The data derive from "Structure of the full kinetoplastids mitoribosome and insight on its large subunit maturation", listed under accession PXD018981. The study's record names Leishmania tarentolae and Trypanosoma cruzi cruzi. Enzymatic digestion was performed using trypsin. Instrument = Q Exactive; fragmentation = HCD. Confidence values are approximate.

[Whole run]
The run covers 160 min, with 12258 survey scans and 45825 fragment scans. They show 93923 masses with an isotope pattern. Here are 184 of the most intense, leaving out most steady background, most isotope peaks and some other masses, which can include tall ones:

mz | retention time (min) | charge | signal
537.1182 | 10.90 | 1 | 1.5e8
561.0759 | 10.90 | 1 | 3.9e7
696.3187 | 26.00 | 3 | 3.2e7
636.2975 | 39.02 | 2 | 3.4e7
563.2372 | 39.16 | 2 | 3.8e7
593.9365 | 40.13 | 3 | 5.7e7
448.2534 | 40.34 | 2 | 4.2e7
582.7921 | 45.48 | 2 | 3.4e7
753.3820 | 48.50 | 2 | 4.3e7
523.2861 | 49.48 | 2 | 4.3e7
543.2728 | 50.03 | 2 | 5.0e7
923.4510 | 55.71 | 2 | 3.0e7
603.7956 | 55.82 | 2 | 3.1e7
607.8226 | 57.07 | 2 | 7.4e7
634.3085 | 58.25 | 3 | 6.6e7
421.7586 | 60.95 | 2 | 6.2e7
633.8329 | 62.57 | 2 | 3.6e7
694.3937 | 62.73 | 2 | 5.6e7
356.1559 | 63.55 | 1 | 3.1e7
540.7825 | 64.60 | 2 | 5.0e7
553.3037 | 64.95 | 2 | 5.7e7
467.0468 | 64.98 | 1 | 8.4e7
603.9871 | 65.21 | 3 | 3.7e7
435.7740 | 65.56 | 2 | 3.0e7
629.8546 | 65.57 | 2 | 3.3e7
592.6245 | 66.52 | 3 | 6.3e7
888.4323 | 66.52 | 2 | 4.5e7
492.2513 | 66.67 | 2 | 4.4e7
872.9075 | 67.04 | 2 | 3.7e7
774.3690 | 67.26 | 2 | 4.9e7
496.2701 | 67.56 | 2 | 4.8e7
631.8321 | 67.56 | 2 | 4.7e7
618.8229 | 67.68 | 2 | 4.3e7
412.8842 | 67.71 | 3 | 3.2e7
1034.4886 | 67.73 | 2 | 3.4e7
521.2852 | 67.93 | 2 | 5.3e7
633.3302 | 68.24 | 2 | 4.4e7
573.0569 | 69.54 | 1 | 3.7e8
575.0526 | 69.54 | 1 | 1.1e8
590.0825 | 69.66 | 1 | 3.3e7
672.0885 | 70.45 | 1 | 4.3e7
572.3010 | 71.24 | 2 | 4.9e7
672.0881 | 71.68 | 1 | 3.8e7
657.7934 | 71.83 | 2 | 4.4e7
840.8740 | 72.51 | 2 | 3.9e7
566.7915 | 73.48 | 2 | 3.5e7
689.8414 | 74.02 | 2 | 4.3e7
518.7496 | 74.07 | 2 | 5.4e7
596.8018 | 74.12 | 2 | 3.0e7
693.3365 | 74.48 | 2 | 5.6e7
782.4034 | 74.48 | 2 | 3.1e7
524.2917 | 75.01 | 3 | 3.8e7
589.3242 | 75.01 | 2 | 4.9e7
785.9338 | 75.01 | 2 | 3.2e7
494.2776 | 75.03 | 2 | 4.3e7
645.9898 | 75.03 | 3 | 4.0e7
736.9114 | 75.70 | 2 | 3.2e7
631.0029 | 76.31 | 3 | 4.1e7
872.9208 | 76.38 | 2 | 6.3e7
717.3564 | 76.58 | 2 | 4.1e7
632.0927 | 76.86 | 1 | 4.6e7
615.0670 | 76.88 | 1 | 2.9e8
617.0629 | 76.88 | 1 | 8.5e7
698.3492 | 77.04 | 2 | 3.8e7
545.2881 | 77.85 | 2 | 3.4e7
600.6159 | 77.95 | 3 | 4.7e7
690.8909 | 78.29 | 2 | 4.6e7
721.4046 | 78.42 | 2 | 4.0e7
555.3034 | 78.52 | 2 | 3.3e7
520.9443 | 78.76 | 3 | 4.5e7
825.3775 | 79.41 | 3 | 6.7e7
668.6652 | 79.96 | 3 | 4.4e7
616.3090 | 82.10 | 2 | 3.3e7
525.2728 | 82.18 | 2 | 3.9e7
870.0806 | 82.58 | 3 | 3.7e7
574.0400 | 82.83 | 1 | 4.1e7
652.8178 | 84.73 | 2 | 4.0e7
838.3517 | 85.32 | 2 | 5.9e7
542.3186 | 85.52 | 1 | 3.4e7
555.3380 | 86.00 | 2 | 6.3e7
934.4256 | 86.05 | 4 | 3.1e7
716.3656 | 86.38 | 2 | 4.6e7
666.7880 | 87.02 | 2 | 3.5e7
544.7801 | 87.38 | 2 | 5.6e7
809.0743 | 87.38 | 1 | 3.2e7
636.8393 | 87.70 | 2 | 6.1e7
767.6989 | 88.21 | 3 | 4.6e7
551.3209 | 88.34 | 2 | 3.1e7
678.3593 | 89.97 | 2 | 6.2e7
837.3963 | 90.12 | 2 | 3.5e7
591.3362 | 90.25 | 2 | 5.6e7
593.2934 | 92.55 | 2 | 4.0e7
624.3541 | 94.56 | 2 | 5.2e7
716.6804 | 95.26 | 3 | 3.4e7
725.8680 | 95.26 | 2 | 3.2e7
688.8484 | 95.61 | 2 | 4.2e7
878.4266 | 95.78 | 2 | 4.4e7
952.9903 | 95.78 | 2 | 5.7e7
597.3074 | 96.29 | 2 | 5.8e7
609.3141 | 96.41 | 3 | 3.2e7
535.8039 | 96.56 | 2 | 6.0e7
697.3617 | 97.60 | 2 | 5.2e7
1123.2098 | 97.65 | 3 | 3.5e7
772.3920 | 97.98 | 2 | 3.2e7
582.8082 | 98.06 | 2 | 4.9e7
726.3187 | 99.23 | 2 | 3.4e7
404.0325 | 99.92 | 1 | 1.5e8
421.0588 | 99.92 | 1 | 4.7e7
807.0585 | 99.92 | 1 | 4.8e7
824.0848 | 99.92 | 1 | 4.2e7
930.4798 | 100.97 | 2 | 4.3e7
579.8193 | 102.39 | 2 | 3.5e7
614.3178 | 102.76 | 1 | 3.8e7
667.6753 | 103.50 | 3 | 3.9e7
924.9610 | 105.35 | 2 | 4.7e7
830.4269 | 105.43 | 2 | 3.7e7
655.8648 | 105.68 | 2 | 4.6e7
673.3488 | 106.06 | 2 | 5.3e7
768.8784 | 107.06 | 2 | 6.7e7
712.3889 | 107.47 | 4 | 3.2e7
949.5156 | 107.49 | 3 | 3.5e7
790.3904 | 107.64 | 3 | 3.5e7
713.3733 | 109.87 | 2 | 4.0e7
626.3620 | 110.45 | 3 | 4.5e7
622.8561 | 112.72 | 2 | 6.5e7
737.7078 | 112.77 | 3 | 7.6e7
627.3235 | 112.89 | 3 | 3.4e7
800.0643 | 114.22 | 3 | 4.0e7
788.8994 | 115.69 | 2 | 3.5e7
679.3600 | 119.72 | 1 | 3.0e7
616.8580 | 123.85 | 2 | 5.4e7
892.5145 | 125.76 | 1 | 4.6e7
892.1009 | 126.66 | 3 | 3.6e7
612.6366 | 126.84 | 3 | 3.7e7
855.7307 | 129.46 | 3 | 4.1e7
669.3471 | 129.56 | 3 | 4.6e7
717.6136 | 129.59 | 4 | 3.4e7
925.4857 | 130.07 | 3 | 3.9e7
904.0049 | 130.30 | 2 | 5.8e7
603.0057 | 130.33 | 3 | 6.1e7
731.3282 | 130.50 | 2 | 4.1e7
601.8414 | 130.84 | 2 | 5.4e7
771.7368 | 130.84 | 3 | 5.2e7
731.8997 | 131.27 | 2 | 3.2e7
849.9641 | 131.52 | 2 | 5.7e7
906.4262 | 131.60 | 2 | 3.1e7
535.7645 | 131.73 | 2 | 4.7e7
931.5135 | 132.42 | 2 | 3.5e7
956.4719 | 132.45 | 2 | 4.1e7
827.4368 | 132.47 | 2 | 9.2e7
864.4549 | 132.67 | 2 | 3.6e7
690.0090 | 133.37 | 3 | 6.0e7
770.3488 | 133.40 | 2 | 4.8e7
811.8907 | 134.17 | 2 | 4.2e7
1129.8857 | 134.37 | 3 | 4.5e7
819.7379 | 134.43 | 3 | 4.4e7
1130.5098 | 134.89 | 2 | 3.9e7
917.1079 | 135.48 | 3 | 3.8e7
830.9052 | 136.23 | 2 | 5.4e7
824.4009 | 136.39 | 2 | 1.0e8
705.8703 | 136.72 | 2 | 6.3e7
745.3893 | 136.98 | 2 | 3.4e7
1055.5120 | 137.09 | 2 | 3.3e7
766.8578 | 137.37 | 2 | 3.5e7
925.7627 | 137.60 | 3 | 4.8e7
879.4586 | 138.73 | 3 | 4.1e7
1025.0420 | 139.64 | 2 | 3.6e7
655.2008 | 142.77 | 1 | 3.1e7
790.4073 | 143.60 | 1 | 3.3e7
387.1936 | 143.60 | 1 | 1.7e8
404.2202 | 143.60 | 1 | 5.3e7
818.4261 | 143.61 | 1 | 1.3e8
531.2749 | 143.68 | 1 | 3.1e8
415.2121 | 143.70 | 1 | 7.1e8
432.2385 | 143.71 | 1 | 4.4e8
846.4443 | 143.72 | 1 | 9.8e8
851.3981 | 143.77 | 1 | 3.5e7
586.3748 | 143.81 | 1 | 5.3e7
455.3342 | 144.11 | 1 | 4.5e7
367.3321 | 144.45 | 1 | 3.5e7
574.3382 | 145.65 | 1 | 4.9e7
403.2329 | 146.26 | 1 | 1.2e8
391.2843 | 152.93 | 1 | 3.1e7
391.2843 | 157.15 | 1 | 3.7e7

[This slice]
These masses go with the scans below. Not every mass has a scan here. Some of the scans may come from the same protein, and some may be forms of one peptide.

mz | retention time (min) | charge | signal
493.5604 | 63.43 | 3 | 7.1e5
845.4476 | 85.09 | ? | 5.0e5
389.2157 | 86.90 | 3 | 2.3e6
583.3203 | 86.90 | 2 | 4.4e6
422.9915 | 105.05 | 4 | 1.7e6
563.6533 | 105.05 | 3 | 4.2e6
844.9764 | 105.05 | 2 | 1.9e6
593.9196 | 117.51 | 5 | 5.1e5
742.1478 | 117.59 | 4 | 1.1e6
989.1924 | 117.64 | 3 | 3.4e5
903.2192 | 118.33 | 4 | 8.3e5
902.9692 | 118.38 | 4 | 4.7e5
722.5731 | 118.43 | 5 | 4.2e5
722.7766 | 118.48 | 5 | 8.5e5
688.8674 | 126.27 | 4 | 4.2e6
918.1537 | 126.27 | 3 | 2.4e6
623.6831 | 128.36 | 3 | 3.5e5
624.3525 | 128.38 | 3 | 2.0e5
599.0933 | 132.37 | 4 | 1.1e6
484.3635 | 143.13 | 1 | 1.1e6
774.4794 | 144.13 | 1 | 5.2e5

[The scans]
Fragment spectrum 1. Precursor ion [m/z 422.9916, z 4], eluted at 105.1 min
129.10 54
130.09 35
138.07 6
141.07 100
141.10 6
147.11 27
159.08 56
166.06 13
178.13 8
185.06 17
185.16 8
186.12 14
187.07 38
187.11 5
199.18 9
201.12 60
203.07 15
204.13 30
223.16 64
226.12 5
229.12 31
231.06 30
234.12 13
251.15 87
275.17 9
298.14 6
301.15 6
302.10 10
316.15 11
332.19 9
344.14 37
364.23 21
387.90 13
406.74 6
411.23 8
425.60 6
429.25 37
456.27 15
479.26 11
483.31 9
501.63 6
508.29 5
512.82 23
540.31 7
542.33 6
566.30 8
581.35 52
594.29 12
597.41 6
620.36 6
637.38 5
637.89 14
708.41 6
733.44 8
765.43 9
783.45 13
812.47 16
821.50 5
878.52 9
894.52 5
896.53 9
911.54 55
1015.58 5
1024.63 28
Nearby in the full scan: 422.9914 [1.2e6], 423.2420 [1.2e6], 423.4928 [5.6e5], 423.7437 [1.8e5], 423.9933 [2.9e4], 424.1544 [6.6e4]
Proposed sequence: ADDLLHIVNRLPGAGK (confidence 0.99)
Explained peaks: y1 at 147.11; y2 at 204.13; y3 at 275.17; y4 at 332.19; y5 at 429.25; y6 at 542.33; y8 at 812.47; y8²⁺ at 406.74; y9 at 911.54; y9²⁺ at 456.27; y10 at 1024.63; y10²⁺ at 512.82; y11²⁺ at 581.35; y11³⁺ at 387.90; y12²⁺ at 637.89; y12³⁺ at 425.60; y14³⁺ at 501.63; b2 at 187.07; b3 at 302.10; y1-H2O at 129.10; y1-NH3 at 130.09; y2-H2O at 186.12; y2-NH3 at 187.11; y9-NH3 at 894.52; a2 at 159.08; int PGA at 226.12; int DDL at 344.14; int LLH at 364.23; int DLLH at 479.26; int IVNR at 483.31

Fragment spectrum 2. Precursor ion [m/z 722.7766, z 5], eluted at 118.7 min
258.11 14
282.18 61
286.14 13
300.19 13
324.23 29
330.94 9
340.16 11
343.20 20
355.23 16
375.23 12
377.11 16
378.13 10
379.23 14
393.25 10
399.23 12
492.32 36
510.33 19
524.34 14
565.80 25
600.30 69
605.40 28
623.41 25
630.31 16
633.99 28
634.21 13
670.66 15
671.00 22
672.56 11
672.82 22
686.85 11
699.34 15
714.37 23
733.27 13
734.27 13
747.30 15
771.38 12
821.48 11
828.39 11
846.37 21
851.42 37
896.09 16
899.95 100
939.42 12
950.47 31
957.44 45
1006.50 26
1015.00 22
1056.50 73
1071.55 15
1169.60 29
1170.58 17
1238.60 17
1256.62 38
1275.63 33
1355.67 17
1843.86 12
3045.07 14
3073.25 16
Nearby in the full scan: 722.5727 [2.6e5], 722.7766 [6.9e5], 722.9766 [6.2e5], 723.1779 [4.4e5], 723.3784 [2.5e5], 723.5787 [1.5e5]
Proposed sequence: LSVPLLSEC(cam)AGEVLIQTPPAHHEVRSPAGASTER via the M+1 peak (confidence 0.70); or LSVPLLSEC(cam)AGEVLIQ(deam)TPPAHHEVRSPAGASTER (confidence 0.20)
Explained peaks, assuming the first: y11²⁺ at 565.80; y16²⁺ at 851.42; y17²⁺ at 899.95; y17³⁺ at 600.30; y18²⁺ at 950.47; y18³⁺ at 633.99; y20³⁺ at 714.37; y30³⁺ at 1071.55; b3 at 300.19; b5 at 510.33; b6 at 623.41; b12 at 1256.62; b13 at 1355.67; b3-H2O at 282.18; b4-H2O at 379.23; b5-H2O at 492.32; b6-H2O at 605.40; b8-H2O at 821.48; b12-H2O at 1238.60; int AGE at 258.11; int GEV at 286.14; int PLL at 324.23; int IQT at 343.20; int LIQ at 355.23; int SEC(cam) at 377.11; int GEVL at 399.23

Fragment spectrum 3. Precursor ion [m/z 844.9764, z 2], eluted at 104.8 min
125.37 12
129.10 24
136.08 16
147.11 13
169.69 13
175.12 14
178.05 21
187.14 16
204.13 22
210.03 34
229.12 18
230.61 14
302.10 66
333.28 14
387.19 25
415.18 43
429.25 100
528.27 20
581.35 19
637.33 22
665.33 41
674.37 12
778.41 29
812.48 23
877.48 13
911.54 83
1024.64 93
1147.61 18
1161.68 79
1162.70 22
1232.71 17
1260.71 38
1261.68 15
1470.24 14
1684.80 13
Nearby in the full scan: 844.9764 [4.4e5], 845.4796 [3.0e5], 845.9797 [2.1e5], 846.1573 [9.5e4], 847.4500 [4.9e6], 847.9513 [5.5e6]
Same neutral mass as scan 1, in a different charge state and at about the same time. Shared peaks include scan 1's b3, y1, y2, y5, y8, y9, y10 and y11²⁺.
Proposed sequence: ADDLLHIVNRLPGAGK (confidence 0.99)
Explained peaks: y1 at 147.11; y2 at 204.13; y5 at 429.25; y8 at 812.48; y9 at 911.54; y10 at 1024.64; y11 at 1161.68; y11²⁺ at 581.35; b3 at 302.10; b4 at 415.18; b5 at 528.27; b6 at 665.33; b7 at 778.41; b8 at 877.48; b10 at 1147.61; b11 at 1260.71; y1-H2O at 129.10; a4 at 387.19; a6 at 637.33; a11 at 1232.71; int DL at 229.12

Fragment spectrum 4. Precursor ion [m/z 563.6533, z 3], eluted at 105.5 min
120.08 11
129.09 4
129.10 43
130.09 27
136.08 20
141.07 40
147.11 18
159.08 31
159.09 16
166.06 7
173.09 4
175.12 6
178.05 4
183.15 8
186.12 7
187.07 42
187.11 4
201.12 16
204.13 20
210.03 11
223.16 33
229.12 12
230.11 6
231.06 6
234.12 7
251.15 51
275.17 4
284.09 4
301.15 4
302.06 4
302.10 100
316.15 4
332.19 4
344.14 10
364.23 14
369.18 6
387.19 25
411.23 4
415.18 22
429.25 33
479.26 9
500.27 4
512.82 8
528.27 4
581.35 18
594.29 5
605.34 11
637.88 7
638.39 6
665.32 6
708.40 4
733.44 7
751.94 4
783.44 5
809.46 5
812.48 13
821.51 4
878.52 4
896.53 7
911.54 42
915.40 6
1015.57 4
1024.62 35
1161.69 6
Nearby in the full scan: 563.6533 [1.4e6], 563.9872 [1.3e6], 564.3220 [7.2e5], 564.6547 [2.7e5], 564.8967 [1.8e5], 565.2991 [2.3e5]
The same neutral mass as scan 3, at another charge. Recurring here: that scan's y1, y2, y5, y8, y9, y10, y11 and y11²⁺.
Proposed sequence: ADDLLHIVNRLPGAGK (confidence 0.99)
Explained peaks: y1 at 147.11; y2 at 204.13; y3 at 275.17; y4 at 332.19; y5 at 429.25; y8 at 812.48; y9 at 911.54; y10 at 1024.62; y10²⁺ at 512.82; y11 at 1161.69; y11²⁺ at 581.35; y12²⁺ at 637.88; y14²⁺ at 751.94; y15²⁺ at 809.46; b2 at 187.07; b3 at 302.10; b4 at 415.18; b5 at 528.27; b6 at 665.32; y1-H2O at 129.10; y1-NH3 at 130.09; y2-H2O at 186.12; y2-NH3 at 187.11; b3-H2O at 284.09; a2 at 159.08; a4 at 387.19; a5 at 500.27; int DL-CO at 201.12; int LH-CO at 223.16; int DL at 229.12; int DD at 231.06; int LH at 251.15; int DDL at 344.14; int LLH at 364.23; int DLLH at 479.26

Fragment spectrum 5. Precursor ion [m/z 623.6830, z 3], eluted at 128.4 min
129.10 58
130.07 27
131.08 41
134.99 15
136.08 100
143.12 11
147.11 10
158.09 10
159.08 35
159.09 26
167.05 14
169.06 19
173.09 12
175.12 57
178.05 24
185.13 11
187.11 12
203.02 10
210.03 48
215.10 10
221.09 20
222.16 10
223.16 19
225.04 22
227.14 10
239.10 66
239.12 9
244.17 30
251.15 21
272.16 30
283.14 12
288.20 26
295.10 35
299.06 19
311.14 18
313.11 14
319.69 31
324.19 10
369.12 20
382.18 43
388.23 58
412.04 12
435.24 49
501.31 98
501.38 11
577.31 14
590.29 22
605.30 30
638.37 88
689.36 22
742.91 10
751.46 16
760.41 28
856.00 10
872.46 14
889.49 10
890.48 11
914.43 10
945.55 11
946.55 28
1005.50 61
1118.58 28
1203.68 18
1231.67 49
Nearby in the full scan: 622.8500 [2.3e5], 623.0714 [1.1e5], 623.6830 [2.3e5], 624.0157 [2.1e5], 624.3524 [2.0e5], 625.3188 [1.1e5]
Proposed sequence: SALLYRADDLLHIVNR (confidence 0.99)
Explained peaks: y1 at 175.12; y3 at 388.23; y4 at 501.31; y5 at 638.37; y5²⁺ at 319.69; y6 at 751.46; y12²⁺ at 742.91; b2 at 159.08; b3 at 272.16; b8 at 890.48; b9 at 1005.50; b10 at 1118.58; b11 at 1231.67; y1-NH3 at 158.09; b8-H2O at 872.46; a2 at 131.08; a3 at 244.17; a11 at 1203.68; int AL at 185.13; int LH-CO at 223.16; int LH at 251.15; Imm-Y at 136.08

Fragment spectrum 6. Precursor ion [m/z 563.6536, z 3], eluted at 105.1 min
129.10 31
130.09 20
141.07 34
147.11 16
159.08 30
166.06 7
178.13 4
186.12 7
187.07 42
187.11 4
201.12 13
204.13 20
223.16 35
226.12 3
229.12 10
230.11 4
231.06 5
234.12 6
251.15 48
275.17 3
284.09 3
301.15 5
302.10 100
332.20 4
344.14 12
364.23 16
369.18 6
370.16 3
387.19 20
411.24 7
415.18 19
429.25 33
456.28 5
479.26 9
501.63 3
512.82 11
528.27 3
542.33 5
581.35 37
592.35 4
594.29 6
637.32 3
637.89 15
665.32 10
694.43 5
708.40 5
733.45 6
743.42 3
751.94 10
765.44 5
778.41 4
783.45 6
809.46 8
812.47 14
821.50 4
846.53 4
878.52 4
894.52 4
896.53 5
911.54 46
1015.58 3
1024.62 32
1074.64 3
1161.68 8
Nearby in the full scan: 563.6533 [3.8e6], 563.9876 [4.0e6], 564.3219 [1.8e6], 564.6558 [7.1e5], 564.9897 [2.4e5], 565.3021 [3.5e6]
Same neutral mass as scan 3, in a different charge state and at about the same time. Recurring here: that scan's y1, y2, y5, y8, y9, y10, y11 and y11²⁺.
Proposed sequence: ADDLLHIVNRLPGAGK (confidence 0.99)
Explained peaks: y1 at 147.11; y2 at 204.13; y3 at 275.17; y4 at 332.20; y5 at 429.25; y6 at 542.33; y8 at 812.47; y9 at 911.54; y9²⁺ at 456.28; y10 at 1024.62; y10²⁺ at 512.82; y11 at 1161.68; y11²⁺ at 581.35; y12²⁺ at 637.89; y13²⁺ at 694.43; y14²⁺ at 751.94; y14³⁺ at 501.63; y15²⁺ at 809.46; b2 at 187.07; b3 at 302.10; b4 at 415.18; b5 at 528.27; b6 at 665.32; b7 at 778.41; y1-H2O at 129.10; y1-NH3 at 130.09; y2-H2O at 186.12; y2-NH3 at 187.11; y9-NH3 at 894.52; b3-H2O at 284.09; a2 at 159.08; a4 at 387.19; int DL-CO at 201.12; int LH-CO at 223.16; int PGA at 226.12; int DL at 229.12; int DD at 231.06; int LH at 251.15; int DDL at 344.14; int LLH at 364.23; int DLLH at 479.26

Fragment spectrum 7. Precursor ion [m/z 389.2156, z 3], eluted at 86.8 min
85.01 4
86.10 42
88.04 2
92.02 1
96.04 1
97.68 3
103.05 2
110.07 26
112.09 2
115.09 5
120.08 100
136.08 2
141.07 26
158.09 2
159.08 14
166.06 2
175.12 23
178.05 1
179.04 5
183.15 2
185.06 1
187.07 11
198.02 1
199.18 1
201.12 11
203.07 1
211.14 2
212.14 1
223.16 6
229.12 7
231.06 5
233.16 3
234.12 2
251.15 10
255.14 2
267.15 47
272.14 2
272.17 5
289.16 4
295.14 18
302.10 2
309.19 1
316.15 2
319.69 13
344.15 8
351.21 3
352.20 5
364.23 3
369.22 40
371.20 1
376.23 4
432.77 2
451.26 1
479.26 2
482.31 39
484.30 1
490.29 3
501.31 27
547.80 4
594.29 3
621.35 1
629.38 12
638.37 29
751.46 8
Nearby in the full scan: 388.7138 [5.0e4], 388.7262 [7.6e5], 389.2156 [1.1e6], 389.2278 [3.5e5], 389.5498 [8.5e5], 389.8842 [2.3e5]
Relative to scan 1, this peptide measures about 523.31 Da lighter. Recurring here: that scan's b2 and b3. Moved by the same mass, divided by the ion's charge: scan 1's y8 to 289.16 (y2 here), y10 to 501.31 (y4 here), y11²⁺ to 319.69 (y5²⁺ here), y12²⁺ to 376.23 (y6²⁺ here).
Proposed sequence: ADDLLHIVNR (confidence 0.99)
Explained peaks: y1 at 175.12; y2 at 289.16; y4 at 501.31; y5 at 638.37; y5²⁺ at 319.69; y6 at 751.46; y6²⁺ at 376.23; y7²⁺ at 432.77; y8²⁺ at 490.29; y9²⁺ at 547.80; b2 at 187.07; b3 at 302.10; y1-NH3 at 158.09; y2-NH3 at 272.14; y3-NH3 at 371.20; y5-NH3 at 621.35; a2 at 159.08; int DDL at 344.15; int LLH at 364.23; int DLLH at 479.26; Imm-L/I at 86.10; Imm-D at 88.04; Imm-H at 110.07; Imm-R-NH3 at 112.09

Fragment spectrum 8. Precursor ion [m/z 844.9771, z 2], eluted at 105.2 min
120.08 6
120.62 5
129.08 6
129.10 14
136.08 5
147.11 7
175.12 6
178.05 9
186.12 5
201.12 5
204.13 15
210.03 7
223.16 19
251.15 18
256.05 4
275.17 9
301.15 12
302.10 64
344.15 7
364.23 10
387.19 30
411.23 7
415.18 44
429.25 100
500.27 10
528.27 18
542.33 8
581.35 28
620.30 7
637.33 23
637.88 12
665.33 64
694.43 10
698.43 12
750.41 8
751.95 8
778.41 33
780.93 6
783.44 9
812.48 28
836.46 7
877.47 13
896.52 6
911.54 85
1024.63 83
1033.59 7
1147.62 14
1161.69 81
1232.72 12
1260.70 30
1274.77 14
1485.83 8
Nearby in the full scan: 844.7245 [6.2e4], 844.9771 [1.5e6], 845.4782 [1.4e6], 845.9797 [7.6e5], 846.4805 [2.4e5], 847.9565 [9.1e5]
The same neutral mass as scan 6, at another charge and at about the same time. Shared peaks include that scan's y8, y9, y10, y11, y11²⁺, y12²⁺, y13²⁺ and y14²⁺.
Proposed sequence: ADDLLHIVNRLPGAGK (confidence 0.99)
Explained peaks: y1 at 147.11; y2 at 204.13; y3 at 275.17; y5 at 429.25; y6 at 542.33; y7 at 698.43; y8 at 812.48; y9 at 911.54; y10 at 1024.63; y11 at 1161.69; y11²⁺ at 581.35; y12 at 1274.77; y12²⁺ at 637.88; y13²⁺ at 694.43; y14²⁺ at 751.95; b3 at 302.10; b4 at 415.18; b5 at 528.27; b6 at 665.33; b7 at 778.41; b8 at 877.47; b10 at 1147.62; b11 at 1260.70; b14 at 1485.83; y1-H2O at 129.10; y2-H2O at 186.12; a4 at 387.19; a5 at 500.27; a6 at 637.33; a7 at 750.41; precursor-NH3²⁺ at 836.46; int LH-CO at 223.16; int LH at 251.15; int DDL at 344.15; int LLH at 364.23

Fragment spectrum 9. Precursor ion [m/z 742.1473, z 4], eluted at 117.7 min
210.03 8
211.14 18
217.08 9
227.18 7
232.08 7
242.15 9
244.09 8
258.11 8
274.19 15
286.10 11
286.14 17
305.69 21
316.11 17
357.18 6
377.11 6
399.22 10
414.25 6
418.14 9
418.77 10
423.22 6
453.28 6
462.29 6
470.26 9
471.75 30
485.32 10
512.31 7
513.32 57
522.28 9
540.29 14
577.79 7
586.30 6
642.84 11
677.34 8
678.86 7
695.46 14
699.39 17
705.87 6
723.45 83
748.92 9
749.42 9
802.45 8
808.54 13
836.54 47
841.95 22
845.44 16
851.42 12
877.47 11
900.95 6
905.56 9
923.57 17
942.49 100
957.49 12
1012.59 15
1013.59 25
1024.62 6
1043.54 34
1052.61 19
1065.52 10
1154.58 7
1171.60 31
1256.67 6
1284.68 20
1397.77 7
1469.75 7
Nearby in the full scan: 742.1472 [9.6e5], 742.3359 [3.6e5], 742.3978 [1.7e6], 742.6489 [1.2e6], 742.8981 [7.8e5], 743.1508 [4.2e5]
Proposed sequence: GRLSVPLLSEC(cam)AGEVLIQTPPAHHEVR (confidence 0.99)
Explained peaks: y2 at 274.19; y4 at 540.29; y5 at 677.34; y7 at 845.44; y7²⁺ at 423.22; y8 at 942.49; y8²⁺ at 471.75; y9 at 1043.54; y9²⁺ at 522.28; y10 at 1171.60; y10²⁺ at 586.30; y11 at 1284.68; y11²⁺ at 642.84; y12 at 1397.77; y12²⁺ at 699.39; y13²⁺ at 748.92; y15²⁺ at 841.95; y16²⁺ at 877.47; y17²⁺ at 957.49; y19²⁺ at 1065.52; b4 at 414.25; b5 at 513.32; b6²⁺ at 305.69; b7 at 723.45; b8 at 836.54; b8²⁺ at 418.77; b9 at 923.57; b9²⁺ at 462.29; b10 at 1052.61; b14 at 1469.75; y10-NH3 at 1154.58; y10-NH3²⁺ at 577.79; b9-H2O at 905.56; b9-H2O²⁺ at 453.28; a5 at 485.32; a7 at 695.46; a8 at 808.54; a10 at 1024.62; int PL at 211.14; int SE at 217.08; int LL at 227.18; int C(cam)A at 232.08; int IQ at 242.15; int AGE at 258.11; int GEV at 286.14; int AGEV at 357.18; int SEC(cam) at 377.11; int GEVL at 399.22; int EC(cam)AG at 418.14; y13²⁺+i at 749.42

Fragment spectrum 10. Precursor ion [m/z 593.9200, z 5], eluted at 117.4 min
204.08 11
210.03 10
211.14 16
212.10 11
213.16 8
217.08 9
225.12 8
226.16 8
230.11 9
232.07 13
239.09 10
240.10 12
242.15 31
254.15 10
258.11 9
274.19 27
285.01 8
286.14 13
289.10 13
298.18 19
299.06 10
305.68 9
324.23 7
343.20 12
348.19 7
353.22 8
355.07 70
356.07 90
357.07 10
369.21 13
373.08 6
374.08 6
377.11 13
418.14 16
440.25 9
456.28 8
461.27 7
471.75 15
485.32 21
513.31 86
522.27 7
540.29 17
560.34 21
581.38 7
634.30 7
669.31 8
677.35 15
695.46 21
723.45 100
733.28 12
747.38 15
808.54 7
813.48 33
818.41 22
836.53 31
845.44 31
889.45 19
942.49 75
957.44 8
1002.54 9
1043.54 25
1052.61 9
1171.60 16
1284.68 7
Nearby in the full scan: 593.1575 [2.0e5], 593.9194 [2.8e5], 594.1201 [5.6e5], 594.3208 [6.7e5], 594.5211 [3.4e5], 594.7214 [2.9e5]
The same neutral mass as scan 9, at another charge and at about the same time. Shared peaks include scan 9's y5, y7, y8, y8²⁺, y9, y9²⁺, y10 and y11.
Proposed sequence: GRLSVPLLSEC(cam)AGEVLIQTPPAHHEVR (confidence 0.99)
Explained peaks: y2 at 274.19; y4 at 540.29; y5 at 677.35; y7 at 845.44; y8 at 942.49; y8²⁺ at 471.75; y9 at 1043.54; y9²⁺ at 522.27; y10 at 1171.60; y11 at 1284.68; y22³⁺ at 818.41; b5 at 513.31; b6²⁺ at 305.68; b7 at 723.45; b8 at 836.53; b10 at 1052.61; a5 at 485.32; a7 at 695.46; a8 at 808.54; int C(cam)A-CO at 204.08; int PL at 211.14; int QT-H2O at 212.10; int VL at 213.16; int SE at 217.08; int QT at 230.11; int C(cam)A at 232.07; int IQ at 242.15; int AGE at 258.11; int GEV at 286.14; int C(cam)AG at 289.10; int PLL at 324.23; int IQT at 343.20; int SEC(cam) at 377.11; int EC(cam)AG at 418.14; int LIQT at 456.28; int PPAHHE at 669.31

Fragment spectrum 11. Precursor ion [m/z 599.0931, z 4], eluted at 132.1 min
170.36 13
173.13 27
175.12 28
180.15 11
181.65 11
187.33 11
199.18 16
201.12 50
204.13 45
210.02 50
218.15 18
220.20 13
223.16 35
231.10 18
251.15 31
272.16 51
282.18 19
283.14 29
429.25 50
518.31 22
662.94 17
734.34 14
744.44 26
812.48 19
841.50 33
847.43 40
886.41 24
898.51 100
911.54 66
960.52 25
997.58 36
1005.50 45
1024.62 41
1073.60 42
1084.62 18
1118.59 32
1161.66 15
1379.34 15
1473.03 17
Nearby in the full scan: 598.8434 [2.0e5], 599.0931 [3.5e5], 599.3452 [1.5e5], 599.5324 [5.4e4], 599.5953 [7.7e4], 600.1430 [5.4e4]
Proposed sequence: SALLYRADDLLHIVNRLPGAGK via the M+1 peak (confidence 0.90)
Explained peaks: y2 at 204.13; y5 at 429.25; y8 at 812.48; y9 at 911.54; y10 at 1024.62; b3 at 272.16; b9 at 1005.50; b10 at 1118.59

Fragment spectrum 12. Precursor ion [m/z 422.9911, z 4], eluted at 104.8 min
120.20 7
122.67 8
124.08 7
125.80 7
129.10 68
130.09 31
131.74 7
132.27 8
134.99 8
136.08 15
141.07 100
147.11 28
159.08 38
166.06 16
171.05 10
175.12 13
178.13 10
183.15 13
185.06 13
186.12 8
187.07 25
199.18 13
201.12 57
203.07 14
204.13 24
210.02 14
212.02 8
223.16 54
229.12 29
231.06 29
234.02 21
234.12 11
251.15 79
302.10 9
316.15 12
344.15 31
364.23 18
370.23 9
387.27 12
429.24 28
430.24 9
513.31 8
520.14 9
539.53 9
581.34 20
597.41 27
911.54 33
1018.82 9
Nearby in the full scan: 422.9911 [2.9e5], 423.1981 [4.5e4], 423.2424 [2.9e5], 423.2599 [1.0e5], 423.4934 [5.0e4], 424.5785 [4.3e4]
The same precursor as scan 1 and at about the same time. Recurring here: scan 1's b2, b3, y1, y2, y5, y9 and y11²⁺.
Proposed sequence: ADDLLHIVNRLPGAGK (confidence 0.90)
Explained peaks: y1 at 147.11; y2 at 204.13; y5 at 429.24; y9 at 911.54; y11²⁺ at 581.34; b2 at 187.07; b3 at 302.10; y1-H2O at 129.10; y1-NH3 at 130.09; y2-H2O at 186.12; a2 at 159.08; int DDL at 344.15; int LLH at 364.23

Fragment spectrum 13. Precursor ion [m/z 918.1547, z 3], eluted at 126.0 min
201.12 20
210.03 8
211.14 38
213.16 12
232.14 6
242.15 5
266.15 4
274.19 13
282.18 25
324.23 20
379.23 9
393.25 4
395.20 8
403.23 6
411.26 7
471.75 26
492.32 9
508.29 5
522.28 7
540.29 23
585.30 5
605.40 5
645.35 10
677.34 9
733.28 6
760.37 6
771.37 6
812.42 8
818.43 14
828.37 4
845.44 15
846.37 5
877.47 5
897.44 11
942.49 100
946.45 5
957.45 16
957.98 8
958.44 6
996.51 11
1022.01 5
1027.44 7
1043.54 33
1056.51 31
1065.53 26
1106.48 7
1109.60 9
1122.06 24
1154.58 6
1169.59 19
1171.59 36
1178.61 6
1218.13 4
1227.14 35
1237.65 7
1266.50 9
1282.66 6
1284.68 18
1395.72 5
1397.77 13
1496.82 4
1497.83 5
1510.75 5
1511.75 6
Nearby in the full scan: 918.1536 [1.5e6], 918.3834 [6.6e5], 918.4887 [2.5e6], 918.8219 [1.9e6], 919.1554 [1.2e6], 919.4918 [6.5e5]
Relative to scan 9, the neutral mass is about 213.12 Da lighter. Recurring here: scan 9's y8²⁺, y9, y9²⁺, y10, y11, y12, y16²⁺ and y19²⁺. Shifted by that mass: that scan's b4 to 201.12 (b2 here).
Proposed sequence: LSVPLLSEC(cam)AGEVLIQTPPAHHEVR (confidence 0.99)
Explained peaks: y2 at 274.19; y3 at 403.23; y4 at 540.29; y5 at 677.34; y7 at 845.44; y8 at 942.49; y8²⁺ at 471.75; y9 at 1043.54; y9²⁺ at 522.28; y10 at 1171.59; y11 at 1284.68; y12 at 1397.77; y13 at 1496.82; y16²⁺ at 877.47; y18²⁺ at 1022.01; y19²⁺ at 1065.53; y20²⁺ at 1122.06; y21²⁺ at 1178.61; y22²⁺ at 1227.14; y22³⁺ at 818.43; b2 at 201.12; y10-NH3 at 1154.58; y19-H2O²⁺ at 1056.51; y21-H2O²⁺ at 1169.59; y22-H2O²⁺ at 1218.13; b3-H2O at 282.18; b4-H2O at 379.23; b5-H2O at 492.32; b6-H2O at 605.40; int PL at 211.14; int VL at 213.16; int IQ at 242.15; int PPA at 266.15; int PLL at 324.23; int PLLS at 411.26; y13+i at 1497.83

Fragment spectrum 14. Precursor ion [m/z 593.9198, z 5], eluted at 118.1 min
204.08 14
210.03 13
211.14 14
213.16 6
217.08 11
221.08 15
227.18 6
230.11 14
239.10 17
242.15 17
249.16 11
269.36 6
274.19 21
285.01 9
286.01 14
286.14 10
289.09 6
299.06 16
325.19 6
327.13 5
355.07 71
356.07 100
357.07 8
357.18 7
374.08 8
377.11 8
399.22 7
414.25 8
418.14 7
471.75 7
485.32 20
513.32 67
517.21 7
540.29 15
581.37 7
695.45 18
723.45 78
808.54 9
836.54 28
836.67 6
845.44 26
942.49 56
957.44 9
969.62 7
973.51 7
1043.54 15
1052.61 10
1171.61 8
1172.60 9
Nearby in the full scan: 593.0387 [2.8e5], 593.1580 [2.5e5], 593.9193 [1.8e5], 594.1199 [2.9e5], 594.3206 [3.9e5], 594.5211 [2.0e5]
Same precursor as scan 10. Shared peaks include that scan's b8, b10, y2, y4, y7, y8, y8²⁺ and y9.
Proposed sequence: GRLSVPLLSEC(cam)AGEVLIQTPPAHHEVR (confidence 0.90)
Explained peaks: y2 at 274.19; y4 at 540.29; y7 at 845.44; y8 at 942.49; y8²⁺ at 471.75; y9 at 1043.54; b4 at 414.25; b5 at 513.32; b7 at 723.45; b8 at 836.54; b10 at 1052.61; a5 at 485.32; a7 at 695.45; a8 at 808.54; int GEV at 286.14; int AGEV at 357.18; int SEC(cam) at 377.11; int GEVL at 399.22; int EC(cam)AG at 418.14

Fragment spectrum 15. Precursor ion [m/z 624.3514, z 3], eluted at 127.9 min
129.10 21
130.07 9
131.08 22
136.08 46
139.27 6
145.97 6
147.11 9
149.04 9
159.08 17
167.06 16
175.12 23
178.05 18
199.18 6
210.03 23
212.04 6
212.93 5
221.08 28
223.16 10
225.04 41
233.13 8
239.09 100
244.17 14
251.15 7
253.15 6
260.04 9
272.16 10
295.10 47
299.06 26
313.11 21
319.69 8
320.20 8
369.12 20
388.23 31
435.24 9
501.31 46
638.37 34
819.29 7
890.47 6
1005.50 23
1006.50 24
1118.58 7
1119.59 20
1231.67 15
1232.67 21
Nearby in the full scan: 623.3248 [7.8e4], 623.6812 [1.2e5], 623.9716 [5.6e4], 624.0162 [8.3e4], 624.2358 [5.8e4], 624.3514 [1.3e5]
Proposed sequence: SALLYRADDLLHIVNR via the M+2 peak (confidence 0.99)
Explained peaks: y1 at 175.12; y3 at 388.23; y4 at 501.31; y5 at 638.37; y5²⁺ at 319.69; b2 at 159.08; b3 at 272.16; b8 at 890.47; b9 at 1005.50; b10 at 1118.58; b11 at 1231.67; a2 at 131.08; a3 at 244.17; Imm-Y at 136.08; b9+i at 1006.50; b11+i at 1232.67

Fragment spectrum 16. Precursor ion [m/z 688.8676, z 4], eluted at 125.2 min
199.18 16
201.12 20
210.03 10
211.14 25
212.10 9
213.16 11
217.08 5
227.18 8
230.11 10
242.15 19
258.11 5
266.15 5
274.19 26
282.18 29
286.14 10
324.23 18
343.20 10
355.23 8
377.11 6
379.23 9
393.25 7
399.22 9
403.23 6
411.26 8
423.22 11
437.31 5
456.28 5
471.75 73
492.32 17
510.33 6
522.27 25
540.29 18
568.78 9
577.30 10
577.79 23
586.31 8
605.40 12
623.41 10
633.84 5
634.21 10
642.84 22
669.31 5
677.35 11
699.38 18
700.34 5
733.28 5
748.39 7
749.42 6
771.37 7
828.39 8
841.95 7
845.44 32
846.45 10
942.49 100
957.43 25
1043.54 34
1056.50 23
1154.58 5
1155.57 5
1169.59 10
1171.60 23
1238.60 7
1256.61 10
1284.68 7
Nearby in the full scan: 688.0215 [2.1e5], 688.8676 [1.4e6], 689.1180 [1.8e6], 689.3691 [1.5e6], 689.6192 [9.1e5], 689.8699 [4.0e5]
Same neutral mass as scan 13, in a different charge state. The peaks in common include that scan's y5, y7, y8, y8²⁺, y9, y9²⁺, y10 and y11.
Proposed sequence: LSVPLLSEC(cam)AGEVLIQTPPAHHEVR (confidence 0.99)
Explained peaks: y2 at 274.19; y3 at 403.23; y4 at 540.29; y5 at 677.35; y6 at 748.39; y7 at 845.44; y7²⁺ at 423.22; y8 at 942.49; y8²⁺ at 471.75; y9 at 1043.54; y9²⁺ at 522.27; y10 at 1171.60; y10²⁺ at 586.31; y11 at 1284.68; y11²⁺ at 642.84; y12²⁺ at 699.38; y15²⁺ at 841.95; b2 at 201.12; b5 at 510.33; b6 at 623.41; b12 at 1256.61; y10-NH3 at 1154.58; y10-H2O²⁺ at 577.30; y10-NH3²⁺ at 577.79; y11-H2O²⁺ at 633.84; b3-H2O at 282.18; b4-H2O at 379.23; b5-H2O at 492.32; b6-H2O at 605.40; b12-H2O at 1238.60; int LL-CO at 199.18; int PL at 211.14; int QT-H2O at 212.10; int VL at 213.16; int SE at 217.08; int LL at 227.18; int QT at 230.11; int IQ at 242.15; int AGE at 258.11; int PPA at 266.15; int GEV at 286.14; int PLL at 324.23; int IQT at 343.20; int LIQ at 355.23; int SEC(cam) at 377.11; int GEVL at 399.22; int PLLS at 411.26; int LIQT at 456.28; int PPAHHE at 669.31; int PLLSEC(cam) at 700.34

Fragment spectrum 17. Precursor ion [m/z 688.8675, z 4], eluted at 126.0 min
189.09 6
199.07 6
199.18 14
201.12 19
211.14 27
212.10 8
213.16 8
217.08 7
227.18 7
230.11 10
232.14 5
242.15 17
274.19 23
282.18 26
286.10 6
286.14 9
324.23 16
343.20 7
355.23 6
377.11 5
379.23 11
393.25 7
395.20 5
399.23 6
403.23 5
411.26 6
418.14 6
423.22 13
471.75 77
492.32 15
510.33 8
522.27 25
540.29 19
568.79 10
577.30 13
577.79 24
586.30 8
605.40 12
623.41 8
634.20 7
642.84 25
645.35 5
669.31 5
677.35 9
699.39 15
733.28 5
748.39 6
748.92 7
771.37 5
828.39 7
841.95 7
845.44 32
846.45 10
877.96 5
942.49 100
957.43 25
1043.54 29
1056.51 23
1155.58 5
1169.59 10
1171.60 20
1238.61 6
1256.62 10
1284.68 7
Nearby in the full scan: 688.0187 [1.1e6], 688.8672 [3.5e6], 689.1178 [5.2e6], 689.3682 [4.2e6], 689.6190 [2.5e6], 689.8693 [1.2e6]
Same precursor as scan 16. Shared peaks include scan 16's y9, y9²⁺, y10, y10²⁺, y11, y11²⁺, y12²⁺ and y15²⁺.
Proposed sequence: LSVPLLSEC(cam)AGEVLIQTPPAHHEVR (confidence 0.99)
Explained peaks: y2 at 274.19; y3 at 403.23; y4 at 540.29; y5 at 677.35; y6 at 748.39; y7 at 845.44; y7²⁺ at 423.22; y8 at 942.49; y8²⁺ at 471.75; y9 at 1043.54; y9²⁺ at 522.27; y10 at 1171.60; y10²⁺ at 586.30; y11 at 1284.68; y11²⁺ at 642.84; y12²⁺ at 699.39; y13²⁺ at 748.92; y15²⁺ at 841.95; b2 at 201.12; b5 at 510.33; b6 at 623.41; b12 at 1256.62; y10-H2O²⁺ at 577.30; y10-NH3²⁺ at 577.79; b3-H2O at 282.18; b4-H2O at 379.23; b5-H2O at 492.32; b6-H2O at 605.40; b12-H2O at 1238.61; int SE-CO at 189.09; int SE-H2O at 199.07; int LL-CO at 199.18; int PL at 211.14; int QT-H2O at 212.10; int VL at 213.16; int SE at 217.08; int LL at 227.18; int QT at 230.11; int IQ at 242.15; int GEV at 286.14; int PLL at 324.23; int IQT at 343.20; int LIQ at 355.23; int SEC(cam) at 377.11; int GEVL at 399.23; int PLLS at 411.26; int EC(cam)AG at 418.14; int PPAHHE at 669.31

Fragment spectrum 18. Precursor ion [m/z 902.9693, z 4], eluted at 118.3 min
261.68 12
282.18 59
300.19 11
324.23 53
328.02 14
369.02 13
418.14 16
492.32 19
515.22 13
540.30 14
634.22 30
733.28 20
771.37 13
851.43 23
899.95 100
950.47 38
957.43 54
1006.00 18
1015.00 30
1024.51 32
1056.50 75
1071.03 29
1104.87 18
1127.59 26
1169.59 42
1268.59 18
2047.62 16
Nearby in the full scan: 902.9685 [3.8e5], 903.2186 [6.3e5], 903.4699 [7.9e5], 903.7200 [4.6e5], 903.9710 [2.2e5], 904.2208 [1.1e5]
Relative to scan 16, the neutral mass is about 856.41 Da heavier. Moved by the same mass, divided by the ion's charge: that scan's y7²⁺ to 851.43 (y16²⁺ here), y8²⁺ to 899.95 (y17²⁺ here), y9²⁺ to 950.47 (y18²⁺ here), y11²⁺ to 1071.03 (y20²⁺ here).
Proposed sequence: LSVPLLSEC(cam)AGEVLIQTPPAHHEVRSPAGASTER (confidence 0.60)
Explained peaks: y16²⁺ at 851.43; y17²⁺ at 899.95; y18²⁺ at 950.47; y20²⁺ at 1071.03; b3 at 300.19; b11 at 1127.59; y8-NH3 at 771.37; y19-NH3²⁺ at 1006.00; b3-H2O at 282.18; b5-H2O at 492.32; int PLL at 324.23; int PLLSE at 540.30

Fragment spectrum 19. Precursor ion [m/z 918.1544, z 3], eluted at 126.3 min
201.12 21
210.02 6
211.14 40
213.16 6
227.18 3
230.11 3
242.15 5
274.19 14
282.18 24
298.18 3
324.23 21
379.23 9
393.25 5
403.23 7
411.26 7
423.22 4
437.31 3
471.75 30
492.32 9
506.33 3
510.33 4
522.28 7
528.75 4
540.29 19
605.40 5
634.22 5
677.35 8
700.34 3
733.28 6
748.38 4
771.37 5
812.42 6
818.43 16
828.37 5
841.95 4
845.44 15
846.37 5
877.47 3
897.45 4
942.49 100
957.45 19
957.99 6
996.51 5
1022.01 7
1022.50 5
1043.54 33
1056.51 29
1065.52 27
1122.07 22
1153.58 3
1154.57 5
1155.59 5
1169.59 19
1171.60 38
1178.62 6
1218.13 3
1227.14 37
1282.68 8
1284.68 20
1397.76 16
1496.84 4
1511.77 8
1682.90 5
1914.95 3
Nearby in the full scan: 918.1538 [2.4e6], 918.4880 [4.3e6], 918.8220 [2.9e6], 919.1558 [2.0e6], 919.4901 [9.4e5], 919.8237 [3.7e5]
Same neutral mass as scan 16, in a different charge state. The peaks in common include scan 16's y7²⁺, y8, y8²⁺, y9, y9²⁺, y10, y11 and y15²⁺.
Proposed sequence: LSVPLLSEC(cam)AGEVLIQTPPAHHEVR (confidence 0.99)
Explained peaks: y2 at 274.19; y3 at 403.23; y4 at 540.29; y5 at 677.35; y6 at 748.38; y7 at 845.44; y7²⁺ at 423.22; y8 at 942.49; y8²⁺ at 471.75; y9 at 1043.54; y9²⁺ at 522.28; y10 at 1171.60; y11 at 1284.68; y12 at 1397.76; y13 at 1496.84; y15 at 1682.90; y15²⁺ at 841.95; y16²⁺ at 877.47; y18²⁺ at 1022.01; y19²⁺ at 1065.52; y20²⁺ at 1122.07; y21²⁺ at 1178.62; y22²⁺ at 1227.14; y22³⁺ at 818.43; b2 at 201.12; b5 at 510.33; y10-H2O at 1153.58; y10-NH3 at 1154.57; y22-H2O²⁺ at 1218.13; b3-H2O at 282.18; b4-H2O at 379.23; b5-H2O at 492.32; b6-H2O at 605.40; int PL at 211.14; int VL at 213.16; int LL at 227.18; int QT at 230.11; int IQ at 242.15; int PLL at 324.23; int PLLS at 411.26; int PLLSEC(cam) at 700.34

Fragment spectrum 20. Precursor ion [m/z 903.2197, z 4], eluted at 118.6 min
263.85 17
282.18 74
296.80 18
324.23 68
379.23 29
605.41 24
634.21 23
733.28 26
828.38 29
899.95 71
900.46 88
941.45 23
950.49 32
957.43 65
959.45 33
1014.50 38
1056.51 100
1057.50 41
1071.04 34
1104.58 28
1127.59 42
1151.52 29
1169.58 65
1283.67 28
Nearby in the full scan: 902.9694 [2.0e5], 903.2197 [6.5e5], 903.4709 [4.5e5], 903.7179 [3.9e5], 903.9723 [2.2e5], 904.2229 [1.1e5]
Proposed sequence: LSVPLLSEC(cam)AGEVLIQTPPAHHEVRSPAGASTER via the M+1 peak (confidence 0.60)
Explained peaks: y17²⁺ at 899.95; y18²⁺ at 950.49; y19²⁺ at 1014.50; y20²⁺ at 1071.04; b11 at 1127.59; b3-H2O at 282.18; b4-H2O at 379.23; b6-H2O at 605.41; int PLL at 324.23; y17²⁺+i at 900.46

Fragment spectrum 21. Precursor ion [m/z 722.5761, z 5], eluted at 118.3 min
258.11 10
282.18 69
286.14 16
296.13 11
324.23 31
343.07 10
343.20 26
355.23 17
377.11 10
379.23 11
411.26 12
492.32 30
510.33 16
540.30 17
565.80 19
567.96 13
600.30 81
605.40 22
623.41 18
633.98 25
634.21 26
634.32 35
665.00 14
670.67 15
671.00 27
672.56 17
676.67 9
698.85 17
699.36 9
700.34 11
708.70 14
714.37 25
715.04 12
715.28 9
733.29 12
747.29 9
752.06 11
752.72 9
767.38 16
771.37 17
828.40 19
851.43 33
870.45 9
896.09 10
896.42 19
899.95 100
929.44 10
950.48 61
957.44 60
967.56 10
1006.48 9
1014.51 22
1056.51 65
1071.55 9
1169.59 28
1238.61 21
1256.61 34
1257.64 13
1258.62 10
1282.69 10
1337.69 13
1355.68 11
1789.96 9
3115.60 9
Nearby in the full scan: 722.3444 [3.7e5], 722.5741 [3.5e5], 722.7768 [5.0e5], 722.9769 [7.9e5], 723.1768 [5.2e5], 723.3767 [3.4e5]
Against scan 19, this peptide measures about 856.40 Da heavier. Shared peaks include scan 19's b5. Moved by the same mass, divided by the ion's charge: that scan's y7²⁺ to 851.43 (y16²⁺ here), y8²⁺ to 899.95 (y17²⁺ here), y9²⁺ to 950.48 (y18²⁺ here).
Proposed sequence: LSVPLLSEC(cam)AGEVLIQTPPAHHEVRSPAGASTER (confidence 0.90)
Explained peaks: y11²⁺ at 565.80; y13²⁺ at 698.85; y14²⁺ at 767.38; y16²⁺ at 851.43; y16³⁺ at 567.96; y17²⁺ at 899.95; y17³⁺ at 600.30; y18²⁺ at 950.48; y18³⁺ at 633.98; y19²⁺ at 1014.51; y19³⁺ at 676.67; y20³⁺ at 714.37; y21³⁺ at 752.06; y30³⁺ at 1071.55; b5 at 510.33; b6 at 623.41; b12 at 1256.61; b13 at 1355.68; y8-NH3 at 771.37; b3-H2O at 282.18; b4-H2O at 379.23; b5-H2O at 492.32; b6-H2O at 605.40; b12-H2O at 1238.61; b13-H2O at 1337.69; int AGE at 258.11; int GEV at 286.14; int PLL at 324.23; int IQT at 343.20; int LIQ at 355.23; int SEC(cam) at 377.11; int PLLS at 411.26; int PLLSE at 540.30; int PLLSEC(cam) at 700.34; y18³⁺+i at 634.32

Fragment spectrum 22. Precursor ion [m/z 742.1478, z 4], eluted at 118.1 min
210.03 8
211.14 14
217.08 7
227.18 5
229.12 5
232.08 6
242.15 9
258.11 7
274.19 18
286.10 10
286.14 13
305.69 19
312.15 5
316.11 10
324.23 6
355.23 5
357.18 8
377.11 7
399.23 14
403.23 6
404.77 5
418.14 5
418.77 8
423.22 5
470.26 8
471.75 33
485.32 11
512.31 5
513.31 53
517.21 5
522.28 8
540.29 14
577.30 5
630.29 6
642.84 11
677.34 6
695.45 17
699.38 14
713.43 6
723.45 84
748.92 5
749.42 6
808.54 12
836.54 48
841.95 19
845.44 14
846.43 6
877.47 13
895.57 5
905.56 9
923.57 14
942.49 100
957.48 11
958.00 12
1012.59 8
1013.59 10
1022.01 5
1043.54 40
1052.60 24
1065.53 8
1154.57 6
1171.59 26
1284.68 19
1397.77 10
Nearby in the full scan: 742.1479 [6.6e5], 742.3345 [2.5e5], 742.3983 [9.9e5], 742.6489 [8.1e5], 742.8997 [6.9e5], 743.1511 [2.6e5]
The same neutral mass as scan 14, at another charge and at about the same time. Recurring here: that scan's b8, b10, y2, y4, y7, y8, y8²⁺ and y9.
Proposed sequence: GRLSVPLLSEC(cam)AGEVLIQTPPAHHEVR (confidence 0.99)
Explained peaks: y2 at 274.19; y3 at 403.23; y4 at 540.29; y5 at 677.34; y7 at 845.44; y7²⁺ at 423.22; y8 at 942.49; y8²⁺ at 471.75; y9 at 1043.54; y9²⁺ at 522.28; y10 at 1171.59; y11 at 1284.68; y11²⁺ at 642.84; y12 at 1397.77; y12²⁺ at 699.38; y13²⁺ at 748.92; y15²⁺ at 841.95; y16²⁺ at 877.47; y17²⁺ at 957.48; y18²⁺ at 1022.01; y19²⁺ at 1065.53; b5 at 513.31; b6²⁺ at 305.69; b7 at 723.45; b8 at 836.54; b8²⁺ at 418.77; b9 at 923.57; b10 at 1052.60; y10-NH3 at 1154.57; y10-H2O²⁺ at 577.30; b9-H2O at 905.56; a5 at 485.32; a7 at 695.45; a8 at 808.54; a9 at 895.57; int PL at 211.14; int SE at 217.08; int LL at 227.18; int EV at 229.12; int C(cam)A at 232.08; int IQ at 242.15; int AGE at 258.11; int GEV at 286.14; int PLL at 324.23; int LIQ at 355.23; int AGEV at 357.18; int SEC(cam) at 377.11; int GEVL at 399.23; int EC(cam)AG at 418.14; y13²⁺+i at 749.42

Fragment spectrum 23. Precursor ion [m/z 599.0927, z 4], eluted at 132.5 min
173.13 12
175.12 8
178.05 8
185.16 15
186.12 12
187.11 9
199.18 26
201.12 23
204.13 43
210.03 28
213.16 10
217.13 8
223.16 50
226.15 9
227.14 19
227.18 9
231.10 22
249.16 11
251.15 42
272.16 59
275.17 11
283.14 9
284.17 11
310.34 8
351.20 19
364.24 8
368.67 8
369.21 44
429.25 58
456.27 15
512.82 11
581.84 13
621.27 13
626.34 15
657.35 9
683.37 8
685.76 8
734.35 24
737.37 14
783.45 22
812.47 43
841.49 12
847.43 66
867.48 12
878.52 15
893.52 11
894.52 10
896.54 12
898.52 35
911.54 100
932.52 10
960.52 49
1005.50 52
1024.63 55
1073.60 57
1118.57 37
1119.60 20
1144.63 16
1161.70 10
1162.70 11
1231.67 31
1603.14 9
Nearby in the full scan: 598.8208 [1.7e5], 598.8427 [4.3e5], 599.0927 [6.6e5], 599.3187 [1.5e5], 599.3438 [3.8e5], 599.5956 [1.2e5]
Proposed sequence: SALLYRADDLLHIVNRLPGAGK via the M+1 peak (confidence 0.90)
Explained peaks: y2 at 204.13; y3 at 275.17; y5 at 429.25; y8 at 812.47; y9 at 911.54; y9²⁺ at 456.27; y10 at 1024.63; y10²⁺ at 512.82; y11 at 1161.70; b3 at 272.16; b9 at 1005.50; b10 at 1118.57; b11 at 1231.67; y2-H2O at 186.12; y2-NH3 at 187.11; y9-NH3 at 894.52; y21-NH3²⁺ at 1144.63; int PGAG at 283.14; int LLH at 364.24; y11+i at 1162.70

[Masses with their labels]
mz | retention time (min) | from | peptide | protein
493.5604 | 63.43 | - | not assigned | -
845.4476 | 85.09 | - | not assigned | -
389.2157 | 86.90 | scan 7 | ADDLLHIVNR | Uncharacterized protein (A0A640KQ07)
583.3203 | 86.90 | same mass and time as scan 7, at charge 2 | ADDLLHIVNR | Uncharacterized protein (A0A640KQ07)
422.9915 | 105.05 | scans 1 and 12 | ADDLLHIVNRLPGAGK | Uncharacterized protein (A0A640KQ07)
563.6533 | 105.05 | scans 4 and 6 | ADDLLHIVNRLPGAGK | Uncharacterized protein (A0A640KQ07)
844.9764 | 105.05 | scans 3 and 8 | ADDLLHIVNRLPGAGK | Uncharacterized protein (A0A640KQ07)
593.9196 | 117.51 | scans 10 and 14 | GRLSVPLLSEC(cam)AGEVLIQTPPAHHEVR | Uncharacterized protein (A0A640KQ07)
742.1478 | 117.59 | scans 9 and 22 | GRLSVPLLSEC(cam)AGEVLIQTPPAHHEVR | Uncharacterized protein (A0A640KQ07)
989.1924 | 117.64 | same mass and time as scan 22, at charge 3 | GRLSVPLLSEC(cam)AGEVLIQTPPAHHEVR | Uncharacterized protein (A0A640KQ07)
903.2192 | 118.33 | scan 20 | LSVPLLSEC(cam)AGEVLIQTPPAHHEVRSPAGASTER via the M+1 peak (uncertain) | Uncharacterized protein (A0A640KQ07), if the peptide is right
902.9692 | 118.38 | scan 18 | LSVPLLSEC(cam)AGEVLIQTPPAHHEVRSPAGASTER (uncertain) | Uncharacterized protein (A0A640KQ07), if the peptide is right
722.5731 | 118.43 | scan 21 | LSVPLLSEC(cam)AGEVLIQTPPAHHEVRSPAGASTER | Uncharacterized protein (A0A640KQ07)
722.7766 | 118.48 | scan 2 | LSVPLLSEC(cam)AGEVLIQTPPAHHEVRSPAGASTER via the M+1 peak (uncertain) | Uncharacterized protein (A0A640KQ07)
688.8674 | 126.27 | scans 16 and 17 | LSVPLLSEC(cam)AGEVLIQTPPAHHEVR | Uncharacterized protein (A0A640KQ07)
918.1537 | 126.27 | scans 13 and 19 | LSVPLLSEC(cam)AGEVLIQTPPAHHEVR | Uncharacterized protein (A0A640KQ07)
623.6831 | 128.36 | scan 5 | SALLYRADDLLHIVNR | Uncharacterized protein (A0A640KQ07)
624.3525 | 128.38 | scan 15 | SALLYRADDLLHIVNR via the M+2 peak | Uncharacterized protein (A0A640KQ07)
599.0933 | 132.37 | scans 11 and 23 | SALLYRADDLLHIVNRLPGAGK via the M+1 peak | Uncharacterized protein (A0A640KQ07)
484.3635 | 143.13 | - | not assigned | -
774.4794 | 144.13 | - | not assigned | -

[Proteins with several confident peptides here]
- Scans 1, 2, 3, 4, 5, 6, 7, 8, 9, 10, 11, 12, 13, 14, 15, 16, 17, 19, 21, 22 and 23: 7 peptides of Uncharacterized protein (LtaPh_3120300, A0A640KQ07). These scans cover residues 42-99 of its 321 residues. Scans 18 and 20 may belong here too.